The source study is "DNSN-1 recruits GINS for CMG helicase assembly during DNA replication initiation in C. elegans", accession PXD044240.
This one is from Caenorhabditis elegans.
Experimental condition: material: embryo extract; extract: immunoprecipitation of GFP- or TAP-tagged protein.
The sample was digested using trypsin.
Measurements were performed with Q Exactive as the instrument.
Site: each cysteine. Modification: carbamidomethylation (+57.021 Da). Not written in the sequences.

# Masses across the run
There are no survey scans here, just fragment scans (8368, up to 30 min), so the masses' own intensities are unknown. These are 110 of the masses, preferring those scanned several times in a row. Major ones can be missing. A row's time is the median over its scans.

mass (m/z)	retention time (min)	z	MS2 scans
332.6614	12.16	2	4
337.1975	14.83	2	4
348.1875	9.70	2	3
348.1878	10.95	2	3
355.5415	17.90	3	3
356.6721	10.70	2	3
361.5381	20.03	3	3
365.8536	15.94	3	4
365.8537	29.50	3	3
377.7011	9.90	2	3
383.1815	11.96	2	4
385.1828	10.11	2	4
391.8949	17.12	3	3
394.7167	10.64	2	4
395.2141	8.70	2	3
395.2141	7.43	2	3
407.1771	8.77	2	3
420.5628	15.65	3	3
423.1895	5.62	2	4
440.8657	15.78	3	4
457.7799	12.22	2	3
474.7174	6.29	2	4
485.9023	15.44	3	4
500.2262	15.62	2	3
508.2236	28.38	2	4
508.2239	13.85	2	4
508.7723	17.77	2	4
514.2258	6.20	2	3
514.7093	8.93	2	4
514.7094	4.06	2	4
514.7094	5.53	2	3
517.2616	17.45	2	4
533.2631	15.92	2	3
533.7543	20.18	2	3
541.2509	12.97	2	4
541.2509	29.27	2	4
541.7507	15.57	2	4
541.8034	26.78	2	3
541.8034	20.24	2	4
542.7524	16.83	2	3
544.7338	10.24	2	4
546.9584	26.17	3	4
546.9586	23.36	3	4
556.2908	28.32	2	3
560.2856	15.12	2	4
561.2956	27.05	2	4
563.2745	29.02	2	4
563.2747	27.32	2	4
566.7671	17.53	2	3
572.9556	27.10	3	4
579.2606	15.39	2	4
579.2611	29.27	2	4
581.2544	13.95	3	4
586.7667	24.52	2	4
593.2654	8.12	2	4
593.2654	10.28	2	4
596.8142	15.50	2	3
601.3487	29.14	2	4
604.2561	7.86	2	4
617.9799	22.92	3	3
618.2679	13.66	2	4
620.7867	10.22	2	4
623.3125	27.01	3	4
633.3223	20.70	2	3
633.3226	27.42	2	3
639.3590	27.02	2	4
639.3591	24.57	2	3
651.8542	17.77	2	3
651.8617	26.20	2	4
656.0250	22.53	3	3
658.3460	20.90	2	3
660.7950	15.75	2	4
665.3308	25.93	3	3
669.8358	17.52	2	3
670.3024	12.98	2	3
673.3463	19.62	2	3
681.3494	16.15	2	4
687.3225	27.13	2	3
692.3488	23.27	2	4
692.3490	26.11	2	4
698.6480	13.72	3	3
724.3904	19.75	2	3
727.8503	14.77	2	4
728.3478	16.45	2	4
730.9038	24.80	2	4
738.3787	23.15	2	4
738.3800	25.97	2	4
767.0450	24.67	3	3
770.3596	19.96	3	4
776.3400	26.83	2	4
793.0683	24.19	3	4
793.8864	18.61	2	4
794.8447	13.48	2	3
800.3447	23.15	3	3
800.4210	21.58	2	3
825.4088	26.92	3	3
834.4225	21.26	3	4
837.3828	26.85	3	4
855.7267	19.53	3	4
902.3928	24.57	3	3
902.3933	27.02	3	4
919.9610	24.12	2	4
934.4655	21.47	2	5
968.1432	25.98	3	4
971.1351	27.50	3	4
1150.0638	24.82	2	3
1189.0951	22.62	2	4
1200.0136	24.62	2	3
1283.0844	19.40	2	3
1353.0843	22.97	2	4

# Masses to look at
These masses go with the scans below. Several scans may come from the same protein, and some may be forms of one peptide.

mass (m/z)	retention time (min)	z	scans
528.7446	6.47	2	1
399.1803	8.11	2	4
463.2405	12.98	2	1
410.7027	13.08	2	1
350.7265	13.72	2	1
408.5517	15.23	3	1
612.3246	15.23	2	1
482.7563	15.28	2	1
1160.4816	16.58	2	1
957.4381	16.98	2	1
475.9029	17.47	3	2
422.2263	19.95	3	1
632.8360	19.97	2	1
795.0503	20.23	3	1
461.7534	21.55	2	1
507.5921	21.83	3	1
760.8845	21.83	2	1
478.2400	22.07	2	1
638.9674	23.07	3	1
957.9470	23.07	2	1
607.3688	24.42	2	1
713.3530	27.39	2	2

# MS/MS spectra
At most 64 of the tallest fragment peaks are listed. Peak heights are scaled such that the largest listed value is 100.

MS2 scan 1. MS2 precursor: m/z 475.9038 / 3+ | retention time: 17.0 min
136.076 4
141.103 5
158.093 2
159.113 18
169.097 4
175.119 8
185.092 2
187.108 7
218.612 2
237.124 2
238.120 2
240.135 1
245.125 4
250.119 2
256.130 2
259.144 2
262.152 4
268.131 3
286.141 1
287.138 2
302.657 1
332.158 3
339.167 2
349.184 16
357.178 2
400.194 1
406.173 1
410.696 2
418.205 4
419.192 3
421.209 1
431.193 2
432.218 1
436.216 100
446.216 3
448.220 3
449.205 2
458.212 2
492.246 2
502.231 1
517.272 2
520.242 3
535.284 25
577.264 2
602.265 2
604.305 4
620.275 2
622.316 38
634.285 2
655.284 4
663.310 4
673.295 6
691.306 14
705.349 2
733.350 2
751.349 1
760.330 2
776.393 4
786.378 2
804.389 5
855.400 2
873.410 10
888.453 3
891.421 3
Possible identities:
1) APSTYGGGLSVSSSR, 99%
Fragment assignments:
immonium Y	136.076
a2	141.103
y1-17	158.093
int(SV-28)	159.113
b2	169.097
y1	175.119
int(PS)	185.092
int(SV)	187.108
y4(2+)	218.612
b3-18	238.120
y2-17	245.125
b3	256.130
y5-18(2+)	259.144
y2	262.152
int(PST-18)	268.131
int(PST)	286.141
y6-18(2+)	302.657
y3-17	332.158
b4-18	339.167
y3	349.184
b4	357.178
y4-18	418.205
y4-17	419.192
y4	436.216
int(PSTY)	449.205
a5	492.246
b5-18	502.231
y5-18	517.272
b5	520.242
y5	535.284
b6	577.264
y6-18	604.305
y6	622.316
b7	634.285
a8	663.310
b8-18	673.295
b8	691.306
a9	776.393
b9-18	786.378
b9	804.389
b10-18	873.410
y10-18	888.453
b10	891.421

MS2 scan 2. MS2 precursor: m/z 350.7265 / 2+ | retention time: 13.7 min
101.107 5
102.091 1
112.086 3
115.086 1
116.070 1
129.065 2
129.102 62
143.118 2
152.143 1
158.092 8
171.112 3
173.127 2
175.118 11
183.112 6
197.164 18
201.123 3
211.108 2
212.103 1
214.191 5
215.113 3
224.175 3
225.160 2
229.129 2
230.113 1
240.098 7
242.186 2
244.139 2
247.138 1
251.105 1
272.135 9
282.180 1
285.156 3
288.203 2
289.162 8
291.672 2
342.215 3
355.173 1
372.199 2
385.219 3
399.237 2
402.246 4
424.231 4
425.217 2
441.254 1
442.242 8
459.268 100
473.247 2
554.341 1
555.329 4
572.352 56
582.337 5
Possible identities:
1) KIGLGGR, 99%
Fragment assignments:
a1	101.107
immonium R-17	112.086
int(IG-28)	143.118
y1-17	158.092
int(IG)	171.112
y1	175.118
a2	214.191
y2-17	215.113
b2-18	224.175
b2-17	225.160
b2	242.186
y3-17	272.135
b3-17	282.180
int(GLGG)	285.156
y3	289.162
p-17(2+)	342.215
y4-17	385.219
y4	402.246
y5-17	442.242
y5	459.268
y6-17	555.329
y6	572.352

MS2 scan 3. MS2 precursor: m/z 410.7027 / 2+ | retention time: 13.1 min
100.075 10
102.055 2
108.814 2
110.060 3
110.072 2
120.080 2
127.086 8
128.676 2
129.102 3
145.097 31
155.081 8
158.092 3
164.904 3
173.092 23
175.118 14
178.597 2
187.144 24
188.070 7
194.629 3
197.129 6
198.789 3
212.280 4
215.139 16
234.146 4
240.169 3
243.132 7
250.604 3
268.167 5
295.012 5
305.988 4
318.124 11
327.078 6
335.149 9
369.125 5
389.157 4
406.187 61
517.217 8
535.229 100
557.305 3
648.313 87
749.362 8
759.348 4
Possible identities:
1) ATLEACR, 99%
Fragment assignments:
immonium E	102.055
a2	145.097
b2-18	155.081
y1-17	158.092
b2	173.092
y1	175.118
int(TL-28)	187.144
int(TL-18)	197.129
int(TL)	215.139
int(LE)	243.132
b3-18	268.167
y2-17	318.124
y2	335.149
y3-17	389.157
y3	406.187
y4-18	517.217
y4	535.229
y5	648.313
y6	749.362

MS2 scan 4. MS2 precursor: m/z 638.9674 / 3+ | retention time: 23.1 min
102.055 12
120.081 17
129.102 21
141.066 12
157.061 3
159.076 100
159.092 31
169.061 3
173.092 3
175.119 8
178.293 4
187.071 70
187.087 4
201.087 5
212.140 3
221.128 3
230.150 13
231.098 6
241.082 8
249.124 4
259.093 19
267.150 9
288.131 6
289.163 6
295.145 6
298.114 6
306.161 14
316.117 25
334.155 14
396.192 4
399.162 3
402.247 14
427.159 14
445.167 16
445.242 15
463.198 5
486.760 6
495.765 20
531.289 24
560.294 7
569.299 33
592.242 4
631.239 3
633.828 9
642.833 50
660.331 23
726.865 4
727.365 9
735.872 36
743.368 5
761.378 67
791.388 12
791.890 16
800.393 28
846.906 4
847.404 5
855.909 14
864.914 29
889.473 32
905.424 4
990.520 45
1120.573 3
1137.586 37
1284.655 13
Possible identities:
1) DAEEWFFTKTEELNR, 99%
Fragment assignments:
immonium E	102.055
immonium F	120.081
a2	159.076
immonium W	159.092
b2-18	169.061
int(AE-28)	173.092
y1	175.119
b2	187.071
int(AE)	201.087
int(TK-18)	212.140
int(FT-28)	221.128
int(TK)	230.150
int(TE)	231.098
int(EE-18)	241.082
int(FT)	249.124
int(EE)	259.093
int(FF-28)	267.150
y2	289.163
int(FF)	295.145
int(WF-28)	306.161
b3	316.117
int(WF)	334.155
int(FFT)	396.192
y3	402.247
y7(2+)	445.242
int(EWF)	463.198
y8-18(2+)	486.760
y8(2+)	495.765
y4	531.289
y9-18(2+)	560.294
y9(2+)	569.299
int(EEWF)	592.242
b5	631.239
y10-18(2+)	633.828
y10(2+)	642.833
y5	660.331
y11-18(2+)	726.865
y11-17(2+)	727.365
y11(2+)	735.872
y6-18	743.368
y6	761.378
y12-18(2+)	791.388
y12-18(2+) 13C	791.890
y12(2+)	800.393
y13-18(2+)	855.909
y13(2+)	864.914
y7	889.473
y8	990.520
y9-17	1120.573
y9	1137.586
y10	1284.655

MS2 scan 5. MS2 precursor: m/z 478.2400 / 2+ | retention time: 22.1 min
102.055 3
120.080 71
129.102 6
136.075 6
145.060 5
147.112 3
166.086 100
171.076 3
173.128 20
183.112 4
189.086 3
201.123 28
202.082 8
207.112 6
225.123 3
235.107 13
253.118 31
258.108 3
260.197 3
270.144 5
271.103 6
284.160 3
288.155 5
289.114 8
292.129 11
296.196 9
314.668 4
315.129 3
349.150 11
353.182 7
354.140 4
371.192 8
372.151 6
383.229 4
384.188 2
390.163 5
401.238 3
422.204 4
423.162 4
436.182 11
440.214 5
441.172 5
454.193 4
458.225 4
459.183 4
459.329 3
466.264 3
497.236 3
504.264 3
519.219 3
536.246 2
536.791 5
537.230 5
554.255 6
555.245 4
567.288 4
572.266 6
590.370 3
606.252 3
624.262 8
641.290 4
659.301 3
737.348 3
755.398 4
Possible identities:
1) ISISTSGGSF, 99%
Fragment assignments:
immonium F	120.080
int(SG)	145.060
y1	166.086
int(ST-18)	171.076
a2	173.128
b2-18	183.112
int(ST)	189.086
b2	201.123
int(SGG)	202.082
y2-18	235.107
y2	253.118
int(SIS-18)	270.144
int(SIS)	288.155
int(SGGS)	289.114
y3-18	292.129
b3-18	296.196
y4-18	349.150
b4-18	383.229
b4	401.238
y5-18	436.182
y5	454.193
y6-18	537.230
y6	555.245
y7-18	624.262
y8-18	737.348

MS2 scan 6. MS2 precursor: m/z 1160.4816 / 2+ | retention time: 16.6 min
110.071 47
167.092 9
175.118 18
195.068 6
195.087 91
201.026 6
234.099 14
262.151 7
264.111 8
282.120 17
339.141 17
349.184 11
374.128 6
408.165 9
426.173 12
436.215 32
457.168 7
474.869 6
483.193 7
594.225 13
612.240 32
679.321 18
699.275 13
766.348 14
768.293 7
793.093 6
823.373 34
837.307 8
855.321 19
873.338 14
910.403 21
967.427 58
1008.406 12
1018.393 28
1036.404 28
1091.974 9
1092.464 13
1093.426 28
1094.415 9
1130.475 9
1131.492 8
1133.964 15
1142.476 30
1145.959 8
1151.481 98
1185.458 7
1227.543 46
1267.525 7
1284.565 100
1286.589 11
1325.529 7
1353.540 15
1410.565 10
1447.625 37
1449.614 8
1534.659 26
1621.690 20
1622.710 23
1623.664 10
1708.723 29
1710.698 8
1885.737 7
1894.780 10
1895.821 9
Possible identities:
1) HGSGSGQ[+0.9840]SSSYGPYGSGSGWSSSR, 98%
Fragment assignments:
immonium H	110.071
a2	167.092
y1	175.118
b2	195.087
y2	262.151
b3-18	264.111
b3	282.120
b4	339.141
y3	349.184
b5-18	408.165
b5	426.173
y4	436.215
b6	483.193
b7-18	594.225
b7	612.240
y6	679.321
b8	699.275
y7	766.348
b9-18	768.293
y8	823.373
b10-18	855.321
b10	873.338
y9	910.403
y10	967.427
a11	1008.406
b11-18	1018.393
b11	1036.404
b12	1093.426
y11	1130.475
p-18(2+)	1151.481
y12	1227.543
y13-17	1267.525
y13	1284.565
b14	1353.540
b15	1410.565
y14	1447.625
y15	1534.659
y16	1621.690
y17	1708.723
y19	1894.780

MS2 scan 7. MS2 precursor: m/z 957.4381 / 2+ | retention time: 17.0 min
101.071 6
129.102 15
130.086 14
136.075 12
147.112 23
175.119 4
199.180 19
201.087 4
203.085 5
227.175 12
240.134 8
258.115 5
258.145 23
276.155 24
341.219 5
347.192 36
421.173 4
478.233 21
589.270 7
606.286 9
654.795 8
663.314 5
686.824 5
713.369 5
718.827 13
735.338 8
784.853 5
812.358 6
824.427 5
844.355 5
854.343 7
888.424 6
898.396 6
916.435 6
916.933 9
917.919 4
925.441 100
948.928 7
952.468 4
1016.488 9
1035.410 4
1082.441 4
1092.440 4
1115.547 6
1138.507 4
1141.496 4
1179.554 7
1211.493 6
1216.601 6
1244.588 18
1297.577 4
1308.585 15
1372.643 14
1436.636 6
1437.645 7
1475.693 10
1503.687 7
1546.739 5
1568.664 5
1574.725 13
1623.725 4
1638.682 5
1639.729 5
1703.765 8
Possible identities:
1) ILNEM[+15.9949]RDQYEQMAEK, 99%
Fragment assignments:
immonium Q	101.071
y1-18	129.102
y1-17	130.086
immonium Y	136.075
y1	147.112
a2	199.180
int(AE)	201.087
int(MA)	203.085
b2	227.175
y2-18	258.145
y2	276.155
b3	341.219
y3	347.192
int(QYE)	421.173
y4	478.233
y5-17	589.270
y5	606.286
b10(2+)	654.795
b11(2+)	718.827
y6	735.338
y13-64(2+)	812.358
b7-64	824.427
y13(2+)	844.355
b7	888.424
y7	898.396
p-64(2+)	925.441
p-17(2+)	948.928
b8	1016.488
b9-64	1115.547
y9	1141.496
b9	1179.554
b10-64	1244.588
y10	1297.577
b10	1308.585
b11-64	1372.643
b11	1436.636
b11 13C	1437.645
b12-64	1503.687
b13-64	1574.725
b14-64	1703.765

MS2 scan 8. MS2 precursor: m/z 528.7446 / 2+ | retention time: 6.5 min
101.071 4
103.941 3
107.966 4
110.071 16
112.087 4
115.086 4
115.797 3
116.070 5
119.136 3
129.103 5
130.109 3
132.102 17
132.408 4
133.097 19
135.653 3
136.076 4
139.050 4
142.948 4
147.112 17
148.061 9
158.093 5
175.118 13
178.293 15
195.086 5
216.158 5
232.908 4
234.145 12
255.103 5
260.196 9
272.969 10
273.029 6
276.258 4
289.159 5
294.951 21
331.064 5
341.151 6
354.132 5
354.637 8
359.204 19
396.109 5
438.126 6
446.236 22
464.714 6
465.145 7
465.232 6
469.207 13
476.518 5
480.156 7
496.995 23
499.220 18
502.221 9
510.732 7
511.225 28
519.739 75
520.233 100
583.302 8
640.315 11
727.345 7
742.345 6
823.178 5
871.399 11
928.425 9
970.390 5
Possible identities:
1) QGSGSGHSPSR, 99%
Fragment assignments:
a1	101.071
immonium H	110.071
immonium R-17	112.087
a2	158.093
y1	175.118
int(GH)	195.086
y3	359.204
y4	446.236
y10(2+)	464.714
p-18(2+)	519.739
p-17(2+)	520.233
y5	583.302
y6	640.315
y7	727.345
y9	871.399
y10	928.425

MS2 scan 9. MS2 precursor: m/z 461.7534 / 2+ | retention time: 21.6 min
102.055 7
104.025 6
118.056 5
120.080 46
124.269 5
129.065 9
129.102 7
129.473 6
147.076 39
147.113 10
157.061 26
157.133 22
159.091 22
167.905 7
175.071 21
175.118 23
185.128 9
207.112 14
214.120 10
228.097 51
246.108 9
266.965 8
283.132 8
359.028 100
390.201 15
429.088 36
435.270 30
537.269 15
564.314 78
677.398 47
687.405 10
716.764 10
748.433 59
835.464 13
Possible identities:
1) SSAIEFLR, 99%
Fragment assignments:
immonium E	102.055
immonium F	120.080
a2	147.076
b2-18	157.061
int(AI-28)	157.133
b2	175.071
y1	175.118
int(AI)	185.128
b3-18	228.097
b3	246.108
int(IEF)	390.201
y3	435.270
y4	564.314
y5	677.398
y6	748.433
y7	835.464

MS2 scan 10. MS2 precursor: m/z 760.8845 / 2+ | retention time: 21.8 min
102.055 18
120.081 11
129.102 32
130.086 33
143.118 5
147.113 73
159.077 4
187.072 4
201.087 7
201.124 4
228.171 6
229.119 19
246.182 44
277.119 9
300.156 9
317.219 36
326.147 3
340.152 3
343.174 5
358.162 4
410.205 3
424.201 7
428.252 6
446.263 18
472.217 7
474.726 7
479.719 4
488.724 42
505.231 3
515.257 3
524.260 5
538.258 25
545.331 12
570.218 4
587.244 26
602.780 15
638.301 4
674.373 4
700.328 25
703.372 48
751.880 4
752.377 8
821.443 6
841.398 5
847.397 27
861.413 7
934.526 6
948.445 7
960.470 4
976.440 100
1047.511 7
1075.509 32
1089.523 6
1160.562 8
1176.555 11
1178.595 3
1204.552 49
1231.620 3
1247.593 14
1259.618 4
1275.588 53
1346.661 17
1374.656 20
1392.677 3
Possible identities:
1) DAREDIFEVEAVK, 99%
Fragment assignments:
immonium E	102.055
immonium F	120.081
y1-18	129.102
y1-17	130.086
y1	147.113
a2	159.077
b2	187.072
int(EA)	201.087
int(DI-28)	201.124
y2-18	228.171
int(DI)	229.119
y2	246.182
int(FE)	277.119
int(VEA)	300.156
y3	317.219
b3-17	326.147
int(EDI-18)	340.152
b3	343.174
int(EDI)	358.162
b7(2+)	424.201
y4-18	428.252
y4	446.263
b4	472.217
b8-18(2+)	479.719
b8(2+)	488.724
int(EDIF)	505.231
b9(2+)	538.258
y5	545.331
b5-17	570.218
b5	587.244
b10(2+)	602.780
b11(2+)	638.301
y6	674.373
b6	700.328
y12(2+)	703.372
p-18(2+)	751.880
p-17(2+)	752.377
y7	821.443
b7	847.397
y8	934.526
a8	948.445
b8	976.440
a9	1047.511
b9	1075.509
a10	1176.555
y10	1178.595
b10	1204.552
a11	1247.593
b11	1275.588
a12	1346.661
b12	1374.656

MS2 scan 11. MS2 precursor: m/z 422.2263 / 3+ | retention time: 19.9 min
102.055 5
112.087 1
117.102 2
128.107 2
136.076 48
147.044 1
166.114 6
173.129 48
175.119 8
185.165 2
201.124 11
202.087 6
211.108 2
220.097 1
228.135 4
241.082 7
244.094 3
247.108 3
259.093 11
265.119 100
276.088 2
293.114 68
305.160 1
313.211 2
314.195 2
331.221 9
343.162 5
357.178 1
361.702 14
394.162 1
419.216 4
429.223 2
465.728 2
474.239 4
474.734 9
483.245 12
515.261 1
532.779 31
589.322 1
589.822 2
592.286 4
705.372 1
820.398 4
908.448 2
Possible identities:
1) SLVQDIYDRR, 99%
Fragment assignments:
immonium R-17	112.087
immonium Y	136.076
y2(2+)	166.114
a2	173.129
y1	175.119
b2	201.124
int(VQ)	228.135
int(QD)	244.094
y4(2+)	305.160
y2-18	313.211
y2-17	314.195
y2	331.221
int(VQD)	343.162
int(QDI)	357.178
y5(2+)	361.702
y6(2+)	419.216
y3-17	429.223
y7-18(2+)	474.239
y7-17(2+)	474.734
y7(2+)	483.245
y8(2+)	532.779
y9(2+)	589.322
y9(2+) 13C	589.822
y4-17	592.286
y5-17	705.372
y6-17	820.398

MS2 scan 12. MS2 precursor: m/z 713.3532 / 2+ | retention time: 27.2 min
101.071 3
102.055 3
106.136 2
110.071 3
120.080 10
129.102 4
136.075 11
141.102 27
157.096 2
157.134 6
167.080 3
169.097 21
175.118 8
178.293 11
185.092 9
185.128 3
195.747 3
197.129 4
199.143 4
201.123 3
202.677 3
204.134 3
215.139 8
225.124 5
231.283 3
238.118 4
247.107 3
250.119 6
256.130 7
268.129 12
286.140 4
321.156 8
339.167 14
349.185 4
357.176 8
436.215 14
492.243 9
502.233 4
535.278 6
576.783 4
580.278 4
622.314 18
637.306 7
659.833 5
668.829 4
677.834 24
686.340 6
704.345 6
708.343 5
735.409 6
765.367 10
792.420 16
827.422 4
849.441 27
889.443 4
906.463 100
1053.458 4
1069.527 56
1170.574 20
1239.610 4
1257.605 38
Same neutral mass as scan 1, in a different charge state, but 10 min later. Recurring here: scan 1's b2, b3, b4, y1, y3, y4, y5 and y6.
Possible identities:
1) APSTYGGGLSVSSSR, 99%
Fragment assignments:
immonium Y	136.075
a2	141.102
int(PS-28)	157.096
int(PS-18)	167.080
b2	169.097
y1	175.118
int(PS)	185.092
int(LS)	201.123
b3-18	238.118
b3	256.130
int(PST-18)	268.129
int(PST)	286.140
b4-18	339.167
y3	349.185
b4	357.176
y4	436.215
b5-18	502.233
y5	535.278
y12-18(2+)	576.783
y6	622.314
y14-18(2+)	668.829
y14(2+)	677.834
p-18(2+)	704.345
y8	792.420
y9	849.441
y10-17	889.443
y10	906.463
y11	1069.527
y12	1170.574
y13	1257.605

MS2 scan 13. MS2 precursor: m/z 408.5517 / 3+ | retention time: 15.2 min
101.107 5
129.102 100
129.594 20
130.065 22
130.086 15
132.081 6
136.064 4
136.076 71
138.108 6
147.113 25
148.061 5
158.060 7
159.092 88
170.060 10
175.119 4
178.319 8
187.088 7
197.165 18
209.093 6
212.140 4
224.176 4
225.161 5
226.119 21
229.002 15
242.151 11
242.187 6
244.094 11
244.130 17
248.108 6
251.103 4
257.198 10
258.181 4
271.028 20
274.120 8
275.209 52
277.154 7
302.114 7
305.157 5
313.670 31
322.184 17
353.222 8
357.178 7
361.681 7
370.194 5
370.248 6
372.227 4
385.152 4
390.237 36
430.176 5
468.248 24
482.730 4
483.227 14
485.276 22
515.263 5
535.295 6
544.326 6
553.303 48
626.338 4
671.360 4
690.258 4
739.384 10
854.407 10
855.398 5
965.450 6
Possible identities:
1) QIM[+15.9949]KPGYDKK, 60%
2) QIMKP[+15.9949]GYDKK, 30%
The doubt is over which residue is modified.
Fragment assignments (best match):
immonium K	101.107
y1-18	129.102
y2-17(2+)	129.594
y1-17	130.086
immonium Y	136.076
y2(2+)	138.108
y1	147.113
b2	242.151
y2-18	257.198
y2-17	258.181
y2	275.209
y4(2+)	277.154
y3-18	372.227
y3	390.237
y4-18	535.295
y4	553.303
b6	671.360

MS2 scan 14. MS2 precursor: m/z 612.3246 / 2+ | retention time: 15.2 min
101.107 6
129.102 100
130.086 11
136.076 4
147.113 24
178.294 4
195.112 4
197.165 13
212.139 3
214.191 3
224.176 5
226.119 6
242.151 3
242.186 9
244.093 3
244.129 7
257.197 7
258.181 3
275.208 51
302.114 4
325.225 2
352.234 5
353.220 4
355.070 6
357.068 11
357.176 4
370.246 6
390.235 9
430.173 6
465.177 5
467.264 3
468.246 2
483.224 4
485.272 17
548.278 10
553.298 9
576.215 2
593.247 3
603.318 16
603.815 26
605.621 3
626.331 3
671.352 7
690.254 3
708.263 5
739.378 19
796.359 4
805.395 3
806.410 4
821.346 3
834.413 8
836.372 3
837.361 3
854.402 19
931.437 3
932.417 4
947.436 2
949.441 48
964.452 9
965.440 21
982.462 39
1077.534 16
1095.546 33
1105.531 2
Possible identities:
1) QIKM[+15.9949]PGYDKK, 70%
Fragment assignments:
immonium K	101.107
y1-18	129.102
y1-17	130.086
immonium Y	136.076
y1	147.113
int(IK-28)	214.191
b2	242.151
int(IK)	242.186
int(DK)	244.129
y2-18	257.197
y2-17	258.181
y2	275.208
int(M[+15.9949]PG)	302.114
b3-18	352.234
b3-17	353.220
b3	370.246
y3	390.235
int(M[+15.9949]PGY)	465.177
y4	553.298
p-18(2+)	603.318
p-17(2+)	603.815
b6	671.352
b7	834.413
y7	854.402
b8-18	931.437
b8-17	932.417
b8	949.441
b9	1077.534

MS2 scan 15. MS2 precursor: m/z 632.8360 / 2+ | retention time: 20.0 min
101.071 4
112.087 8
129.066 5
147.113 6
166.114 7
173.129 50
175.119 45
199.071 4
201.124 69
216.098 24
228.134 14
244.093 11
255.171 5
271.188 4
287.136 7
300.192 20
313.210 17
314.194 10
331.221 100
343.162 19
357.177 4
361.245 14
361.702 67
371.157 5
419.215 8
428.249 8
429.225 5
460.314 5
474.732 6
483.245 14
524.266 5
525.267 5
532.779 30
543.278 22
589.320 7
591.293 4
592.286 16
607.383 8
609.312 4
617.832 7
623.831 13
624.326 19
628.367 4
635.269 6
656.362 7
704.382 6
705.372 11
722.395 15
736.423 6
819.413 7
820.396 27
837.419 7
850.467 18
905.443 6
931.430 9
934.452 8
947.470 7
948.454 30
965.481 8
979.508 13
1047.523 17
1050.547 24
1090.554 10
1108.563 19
The same neutral mass as scan 11, in a different charge state and at about the same time. Shared peaks include that scan's b2, y1, y2, y5(2+), y6(2+), y7(2+), y8(2+) and y9(2+).
Possible identities:
1) SLVQDIYDRR, 99%
Fragment assignments:
immonium Q	101.071
immonium R-17	112.087
a2	173.129
y1	175.119
b2	201.124
int(VQ)	228.134
int(QD)	244.093
b3	300.192
y2-18	313.210
y2-17	314.194
y2	331.221
int(VQD)	343.162
int(QDI)	357.177
y5(2+)	361.702
y6(2+)	419.215
b4	428.249
y3-17	429.225
y7-17(2+)	474.732
y7(2+)	483.245
y8-17(2+)	524.266
b5-18	525.267
y8(2+)	532.779
b5	543.278
y9(2+)	589.320
y4-17	592.286
y4	609.312
p-18(2+)	623.831
p-17(2+)	624.326
a6	628.367
b6	656.362
y5-18	704.382
y5-17	705.372
y5	722.395
y6-17	820.396
y6	837.419
b8	934.452
y7-18	947.470
y7-17	948.454
y7	965.481
y8-17	1047.523
b9	1090.554
Probable co-eluting peptide: TNAENEFVTIK, charge 2, m/z 633.32; its peaks: y1 147.113, b2 216.098, b3 287.136, y3 361.245, y4 460.314, y5 607.383, y6 736.423, y7 850.467, y8 979.508, y9 1050.547

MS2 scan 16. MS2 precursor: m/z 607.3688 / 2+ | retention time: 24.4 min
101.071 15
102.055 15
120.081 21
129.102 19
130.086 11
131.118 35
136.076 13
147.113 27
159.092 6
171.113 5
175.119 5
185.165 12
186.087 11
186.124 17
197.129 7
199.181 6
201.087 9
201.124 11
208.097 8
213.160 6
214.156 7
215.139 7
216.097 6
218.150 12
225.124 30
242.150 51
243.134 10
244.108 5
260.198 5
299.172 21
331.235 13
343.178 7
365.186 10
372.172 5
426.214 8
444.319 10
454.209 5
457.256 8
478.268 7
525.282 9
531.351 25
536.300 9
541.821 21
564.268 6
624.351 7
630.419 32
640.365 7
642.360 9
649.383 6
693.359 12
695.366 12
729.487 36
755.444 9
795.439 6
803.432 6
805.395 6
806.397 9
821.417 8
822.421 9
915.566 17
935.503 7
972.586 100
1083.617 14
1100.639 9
Possible identities:
1) IQGWVVSLLAK, 99%
Fragment assignments:
immonium Q	101.071
y1-18	129.102
y1-17	130.086
y1	147.113
immonium W	159.092
int(QG)	186.087
y2-17	201.124
a2	214.156
y2	218.150
b2-17	225.124
b2	242.150
int(GW)	244.108
b3	299.172
y3	331.235
int(GWV)	343.178
y4	444.319
y5	531.351
y10-18(2+)	541.821
y6	630.419
y7	729.487
y8	915.566
y9	972.586
y10-17	1083.617
y10	1100.639
Probable co-eluting peptide: VLQGLEIELQSQLSMK, charge 3, m/z 606.00; its peaks: b2 213.160, y3 365.186, y4 478.268, b6 640.365, y6 693.359, y7 821.417

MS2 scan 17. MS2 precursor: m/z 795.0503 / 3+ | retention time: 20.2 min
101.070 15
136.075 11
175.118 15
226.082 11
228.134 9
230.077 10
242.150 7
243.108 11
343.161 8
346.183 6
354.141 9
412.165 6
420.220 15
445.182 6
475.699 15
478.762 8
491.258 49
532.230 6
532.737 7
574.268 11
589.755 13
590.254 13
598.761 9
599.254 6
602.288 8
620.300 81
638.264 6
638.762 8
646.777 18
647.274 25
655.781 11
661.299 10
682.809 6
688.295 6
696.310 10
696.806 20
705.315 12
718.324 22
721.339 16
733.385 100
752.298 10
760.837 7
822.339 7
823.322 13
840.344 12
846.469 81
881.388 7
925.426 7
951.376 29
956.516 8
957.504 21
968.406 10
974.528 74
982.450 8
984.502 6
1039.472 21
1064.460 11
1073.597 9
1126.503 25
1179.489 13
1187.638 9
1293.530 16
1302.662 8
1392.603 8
Possible identities:
1) QNQTCHAQLDNVQLIEASSAR, 99%
Fragment assignments:
a1	101.070
y1	175.118
b2-17	226.082
int(VQ)	228.134
int(DN)	230.077
int(QL)	242.150
b2	243.108
int(LDN)	343.161
b3-17	354.141
b7-17(2+)	412.165
y4	420.220
b8-18(2+)	475.699
y9-18(2+)	478.762
y5	491.258
b9-17(2+)	532.737
b10-18(2+)	589.755
b10-18(2+) 13C	590.254
b10(2+)	598.761
y6-18	602.288
y6	620.300
b11-18(2+)	646.777
b11-17(2+)	647.274
b11(2+)	655.781
b12-18(2+)	696.310
b12-17(2+)	696.806
b12(2+)	705.315
y7	733.385
b13-17(2+)	760.837
b7-18	822.339
b7-17	823.322
b7	840.344
y8	846.469
b8-17	951.376
y9-18	956.516
y9-17	957.504
b8	968.406
y9	974.528
b9-17	1064.460
y10	1073.597
b10-17	1179.489
y11	1187.638
b11-17	1293.530
y12	1302.662
b12-17	1392.603
Probable co-eluting peptide: GGGGGGYGSGGSSYGSGGGSYGSGGGGGGGR, charge 3, m/z 795.32; its peaks: y4 346.183, y8 574.268, y9 661.299, y10 718.324, y11 881.388

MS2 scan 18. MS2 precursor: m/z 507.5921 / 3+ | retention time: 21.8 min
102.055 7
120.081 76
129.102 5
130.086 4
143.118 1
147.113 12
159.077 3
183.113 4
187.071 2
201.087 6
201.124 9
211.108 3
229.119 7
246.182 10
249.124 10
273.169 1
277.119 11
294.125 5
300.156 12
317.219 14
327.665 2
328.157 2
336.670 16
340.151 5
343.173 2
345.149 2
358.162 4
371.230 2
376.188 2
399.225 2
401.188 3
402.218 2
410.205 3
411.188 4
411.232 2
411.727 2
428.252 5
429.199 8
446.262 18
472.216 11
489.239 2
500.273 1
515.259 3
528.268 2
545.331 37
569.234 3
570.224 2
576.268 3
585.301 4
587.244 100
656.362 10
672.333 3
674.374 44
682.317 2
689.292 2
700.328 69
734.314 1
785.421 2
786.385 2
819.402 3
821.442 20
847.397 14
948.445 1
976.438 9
The same neutral mass as scan 10, in a different charge state and at about the same time. Recurring here: scan 10's b8, y1, y2, y3, y4, y5, y6 and y7.
Possible identities:
1) DAREDIFEVEAVK, 99%
Fragment assignments:
immonium E	102.055
immonium F	120.081
y1-18	129.102
y1-17	130.086
y1	147.113
a2	159.077
b2	187.071
int(EA)	201.087
int(DI-28)	201.124
int(DI)	229.119
y2	246.182
int(FE-28)	249.124
y5(2+)	273.169
int(FE)	277.119
b5(2+)	294.125
int(VEA)	300.156
y3	317.219
int(EDI-18)	340.151
b3	343.173
int(EDI)	358.162
int(DIF)	376.188
int(VEAV)	399.225
y7-18(2+)	402.218
y4-18	428.252
int(EVEA)	429.199
y4	446.262
b4	472.216
y5	545.331
b5-18	569.234
b5	587.244
y6-18	656.362
a6	672.333
y6	674.374
b6-18	682.317
b6	700.328
a7	819.402
y7	821.442
b7	847.397
a8	948.445
b8	976.438

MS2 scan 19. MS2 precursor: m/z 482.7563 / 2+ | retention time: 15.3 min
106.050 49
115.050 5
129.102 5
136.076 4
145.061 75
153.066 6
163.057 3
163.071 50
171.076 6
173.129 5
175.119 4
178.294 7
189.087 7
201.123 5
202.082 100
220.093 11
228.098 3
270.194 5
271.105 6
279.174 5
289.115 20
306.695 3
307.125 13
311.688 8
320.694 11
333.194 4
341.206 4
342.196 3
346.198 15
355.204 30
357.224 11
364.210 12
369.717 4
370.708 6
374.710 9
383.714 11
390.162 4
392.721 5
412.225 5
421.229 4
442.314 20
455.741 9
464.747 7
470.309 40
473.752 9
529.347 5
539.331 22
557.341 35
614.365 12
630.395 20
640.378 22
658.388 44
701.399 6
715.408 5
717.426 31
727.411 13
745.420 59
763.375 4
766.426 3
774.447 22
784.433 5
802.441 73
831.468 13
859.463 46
Possible identities:
1) RISISTSGGS, 99%
Fragment assignments:
y1	106.050
int(GG)	115.050
y2-18	145.061
y2	163.071
int(ST-18)	171.076
int(IS-28)	173.129
int(ST)	189.087
int(IS)	201.123
y3-18	202.082
y3	220.093
b2	270.194
b5(2+)	279.174
y4-18	289.115
y4	307.125
b6-18(2+)	320.694
b3	357.224
b7-18(2+)	364.210
y5-18	390.162
b8-18(2+)	392.721
b9-18(2+)	421.229
a4	442.314
b4	470.309
p-18(2+)	473.752
a5	529.347
b5-18	539.331
b5	557.341
a6	630.395
b6-18	640.378
b6	658.388
a7	717.426
b7-18	727.411
b7	745.420
a8	774.447
b8-18	784.433
b8	802.441
a9	831.468
b9	859.463

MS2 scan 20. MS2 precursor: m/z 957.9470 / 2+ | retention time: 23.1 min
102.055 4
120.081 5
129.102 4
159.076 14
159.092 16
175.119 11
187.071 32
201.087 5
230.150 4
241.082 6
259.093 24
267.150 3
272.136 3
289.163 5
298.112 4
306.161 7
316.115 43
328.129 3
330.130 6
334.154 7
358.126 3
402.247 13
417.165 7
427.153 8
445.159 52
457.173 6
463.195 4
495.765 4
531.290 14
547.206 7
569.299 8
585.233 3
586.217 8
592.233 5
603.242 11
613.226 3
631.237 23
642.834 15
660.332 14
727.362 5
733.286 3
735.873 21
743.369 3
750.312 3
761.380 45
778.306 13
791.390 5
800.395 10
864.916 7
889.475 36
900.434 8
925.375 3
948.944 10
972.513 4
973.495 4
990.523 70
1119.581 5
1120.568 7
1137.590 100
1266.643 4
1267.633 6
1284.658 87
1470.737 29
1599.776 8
The same neutral mass as scan 4, at another charge and at about the same time. Recurring here: that scan's y8(2+), y9, y9(2+), y10, y10(2+), y11(2+), y12(2+) and y13(2+).
Possible identities:
1) DAEEWFFTKTEELNR, 99%
Fragment assignments:
immonium E	102.055
immonium F	120.081
a2	159.076
immonium W	159.092
y1	175.119
b2	187.071
int(AE)	201.087
int(TK)	230.150
int(EE-18)	241.082
int(EE)	259.093
y2-17	272.136
y2	289.163
int(WF-28)	306.161
b3	316.115
int(AEE)	330.130
int(WF)	334.154
y3	402.247
a4	417.165
b4	445.159
int(EWF)	463.195
y8(2+)	495.765
y4	531.290
y9(2+)	569.299
a5	603.242
b5-18	613.226
b5	631.237
y10(2+)	642.834
y5	660.332
y11-17(2+)	727.362
y11(2+)	735.873
y6-18	743.369
a6	750.312
y6	761.380
b6	778.306
y12-18(2+)	791.390
y12(2+)	800.395
y13(2+)	864.916
y7	889.475
y14(2+)	900.434
b7	925.375
p-18(2+)	948.944
y8-18	972.513
y8-17	973.495
y8	990.523
y9-18	1119.581
y9-17	1120.568
y9	1137.590
y10-18	1266.643
y10-17	1267.633
y10	1284.658
y11	1470.737
y12	1599.776

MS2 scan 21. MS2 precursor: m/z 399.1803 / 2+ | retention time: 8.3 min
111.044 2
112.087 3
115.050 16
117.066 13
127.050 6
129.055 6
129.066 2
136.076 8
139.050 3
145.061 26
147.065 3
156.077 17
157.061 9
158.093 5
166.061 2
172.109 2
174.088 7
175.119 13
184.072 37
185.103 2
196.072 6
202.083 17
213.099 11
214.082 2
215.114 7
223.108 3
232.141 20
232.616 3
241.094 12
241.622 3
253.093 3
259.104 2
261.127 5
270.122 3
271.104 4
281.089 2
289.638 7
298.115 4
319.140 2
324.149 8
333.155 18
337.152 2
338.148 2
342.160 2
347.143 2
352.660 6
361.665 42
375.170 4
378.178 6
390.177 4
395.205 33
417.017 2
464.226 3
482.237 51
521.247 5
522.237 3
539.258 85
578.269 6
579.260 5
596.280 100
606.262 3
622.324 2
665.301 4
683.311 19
Possible identities:
1) GGSGGSYGR, 99%
Fragment assignments:
immonium R-17	112.087
b2	115.050
int(GS-28)	117.066
int(GS-18)	127.050
immonium Y	136.076
int(GS)	145.061
y1-17	158.093
a3	174.088
y1	175.119
b3-18	184.072
b3	202.083
y2-17	215.114
y2	232.141
y4-18(2+)	232.616
b4-18	241.094
y4(2+)	241.622
b4	259.104
y5-18(2+)	261.127
y6-18(2+)	289.638
b5-18	298.115
y7-18(2+)	333.155
y7(2+)	342.160
y8-18(2+)	361.665
y3-17	378.178
p-18(2+)	390.177
y3	395.205
y4-18	464.226
y4	482.237
y5-18	521.247
y5-17	522.237
y5	539.258
y6-18	578.269
y6	596.280
y7-18	665.301
y7	683.311

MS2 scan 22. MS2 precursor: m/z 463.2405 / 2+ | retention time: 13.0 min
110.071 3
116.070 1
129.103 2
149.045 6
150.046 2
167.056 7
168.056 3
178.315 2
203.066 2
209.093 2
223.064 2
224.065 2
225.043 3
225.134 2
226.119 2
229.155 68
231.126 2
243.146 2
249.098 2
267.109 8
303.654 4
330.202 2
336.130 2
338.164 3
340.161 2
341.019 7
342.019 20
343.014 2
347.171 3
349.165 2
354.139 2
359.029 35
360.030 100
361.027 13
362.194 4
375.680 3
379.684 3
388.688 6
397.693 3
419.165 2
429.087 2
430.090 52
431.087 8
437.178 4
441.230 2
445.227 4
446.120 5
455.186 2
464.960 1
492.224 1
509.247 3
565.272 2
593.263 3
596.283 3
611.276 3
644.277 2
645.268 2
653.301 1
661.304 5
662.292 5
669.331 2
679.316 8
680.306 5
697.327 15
Possible identities:
1) NKHESTPL, 98%
Fragment assignments:
immonium H	110.071
b2-18	225.134
b2-17	226.119
y2	229.155
b2	243.146
y3	330.202
int(HES-18)	336.130
b6-18(2+)	340.161
b6(2+)	349.165
int(HES)	354.139
b3-18	362.194
b7-18(2+)	388.688
b7(2+)	397.693
int(HEST)	455.186
b4-17	492.224
b4	509.247
b5	596.283
a6	669.331
b6-18	679.316
b6-17	680.306
b6	697.327

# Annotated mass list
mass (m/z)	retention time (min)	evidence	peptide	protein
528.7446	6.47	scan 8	QGSGSGHSPSR	-
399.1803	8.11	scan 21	GGSGGSYGR	-
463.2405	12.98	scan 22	NKHESTPL	psf-2
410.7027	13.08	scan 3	ATLEACR	psf-2
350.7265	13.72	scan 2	KIGLGGR	-
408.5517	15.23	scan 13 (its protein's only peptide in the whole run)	QIM[+15.9949]KPGYDKK (site uncertain)	G-patch domain-containing protein (Q22142) (rests on one peptide)
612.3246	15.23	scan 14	QIKM[+15.9949]PGYDKK (uncertain)	-
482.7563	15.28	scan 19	RISISTSGGS	-
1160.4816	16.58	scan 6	HGSGSGQ[+0.9840]SSSYGPYGSGSGWSSSR	-
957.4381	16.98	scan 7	ILNEM[+15.9949]RDQYEQMAEK	-
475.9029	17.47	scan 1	APSTYGGGLSVSSSR	-
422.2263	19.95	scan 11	SLVQDIYDRR	psf-2
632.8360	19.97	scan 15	SLVQDIYDRR	psf-2
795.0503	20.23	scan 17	QNQTCHAQLDNVQLIEASSAR	psf-2
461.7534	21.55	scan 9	SSAIEFLR	psf-2
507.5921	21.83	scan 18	DAREDIFEVEAVK	psf-2
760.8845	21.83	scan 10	DAREDIFEVEAVK	psf-2
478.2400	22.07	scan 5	ISISTSGGSF	-
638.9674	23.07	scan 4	DAEEWFFTKTEELNR	-
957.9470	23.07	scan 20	DAEEWFFTKTEELNR	-
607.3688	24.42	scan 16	IQGWVVSLLAK	tct-1
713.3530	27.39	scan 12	APSTYGGGLSVSSSR	-

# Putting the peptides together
- Scans 3, 9, 10, 11, 15, 17, 18 and 22: 6 peptides of Probable DNA replication complex GINS protein PSF2 (psf-2, O62193). These scans cover residues 102-124, 130-165 and 173-180 of its 180 residues.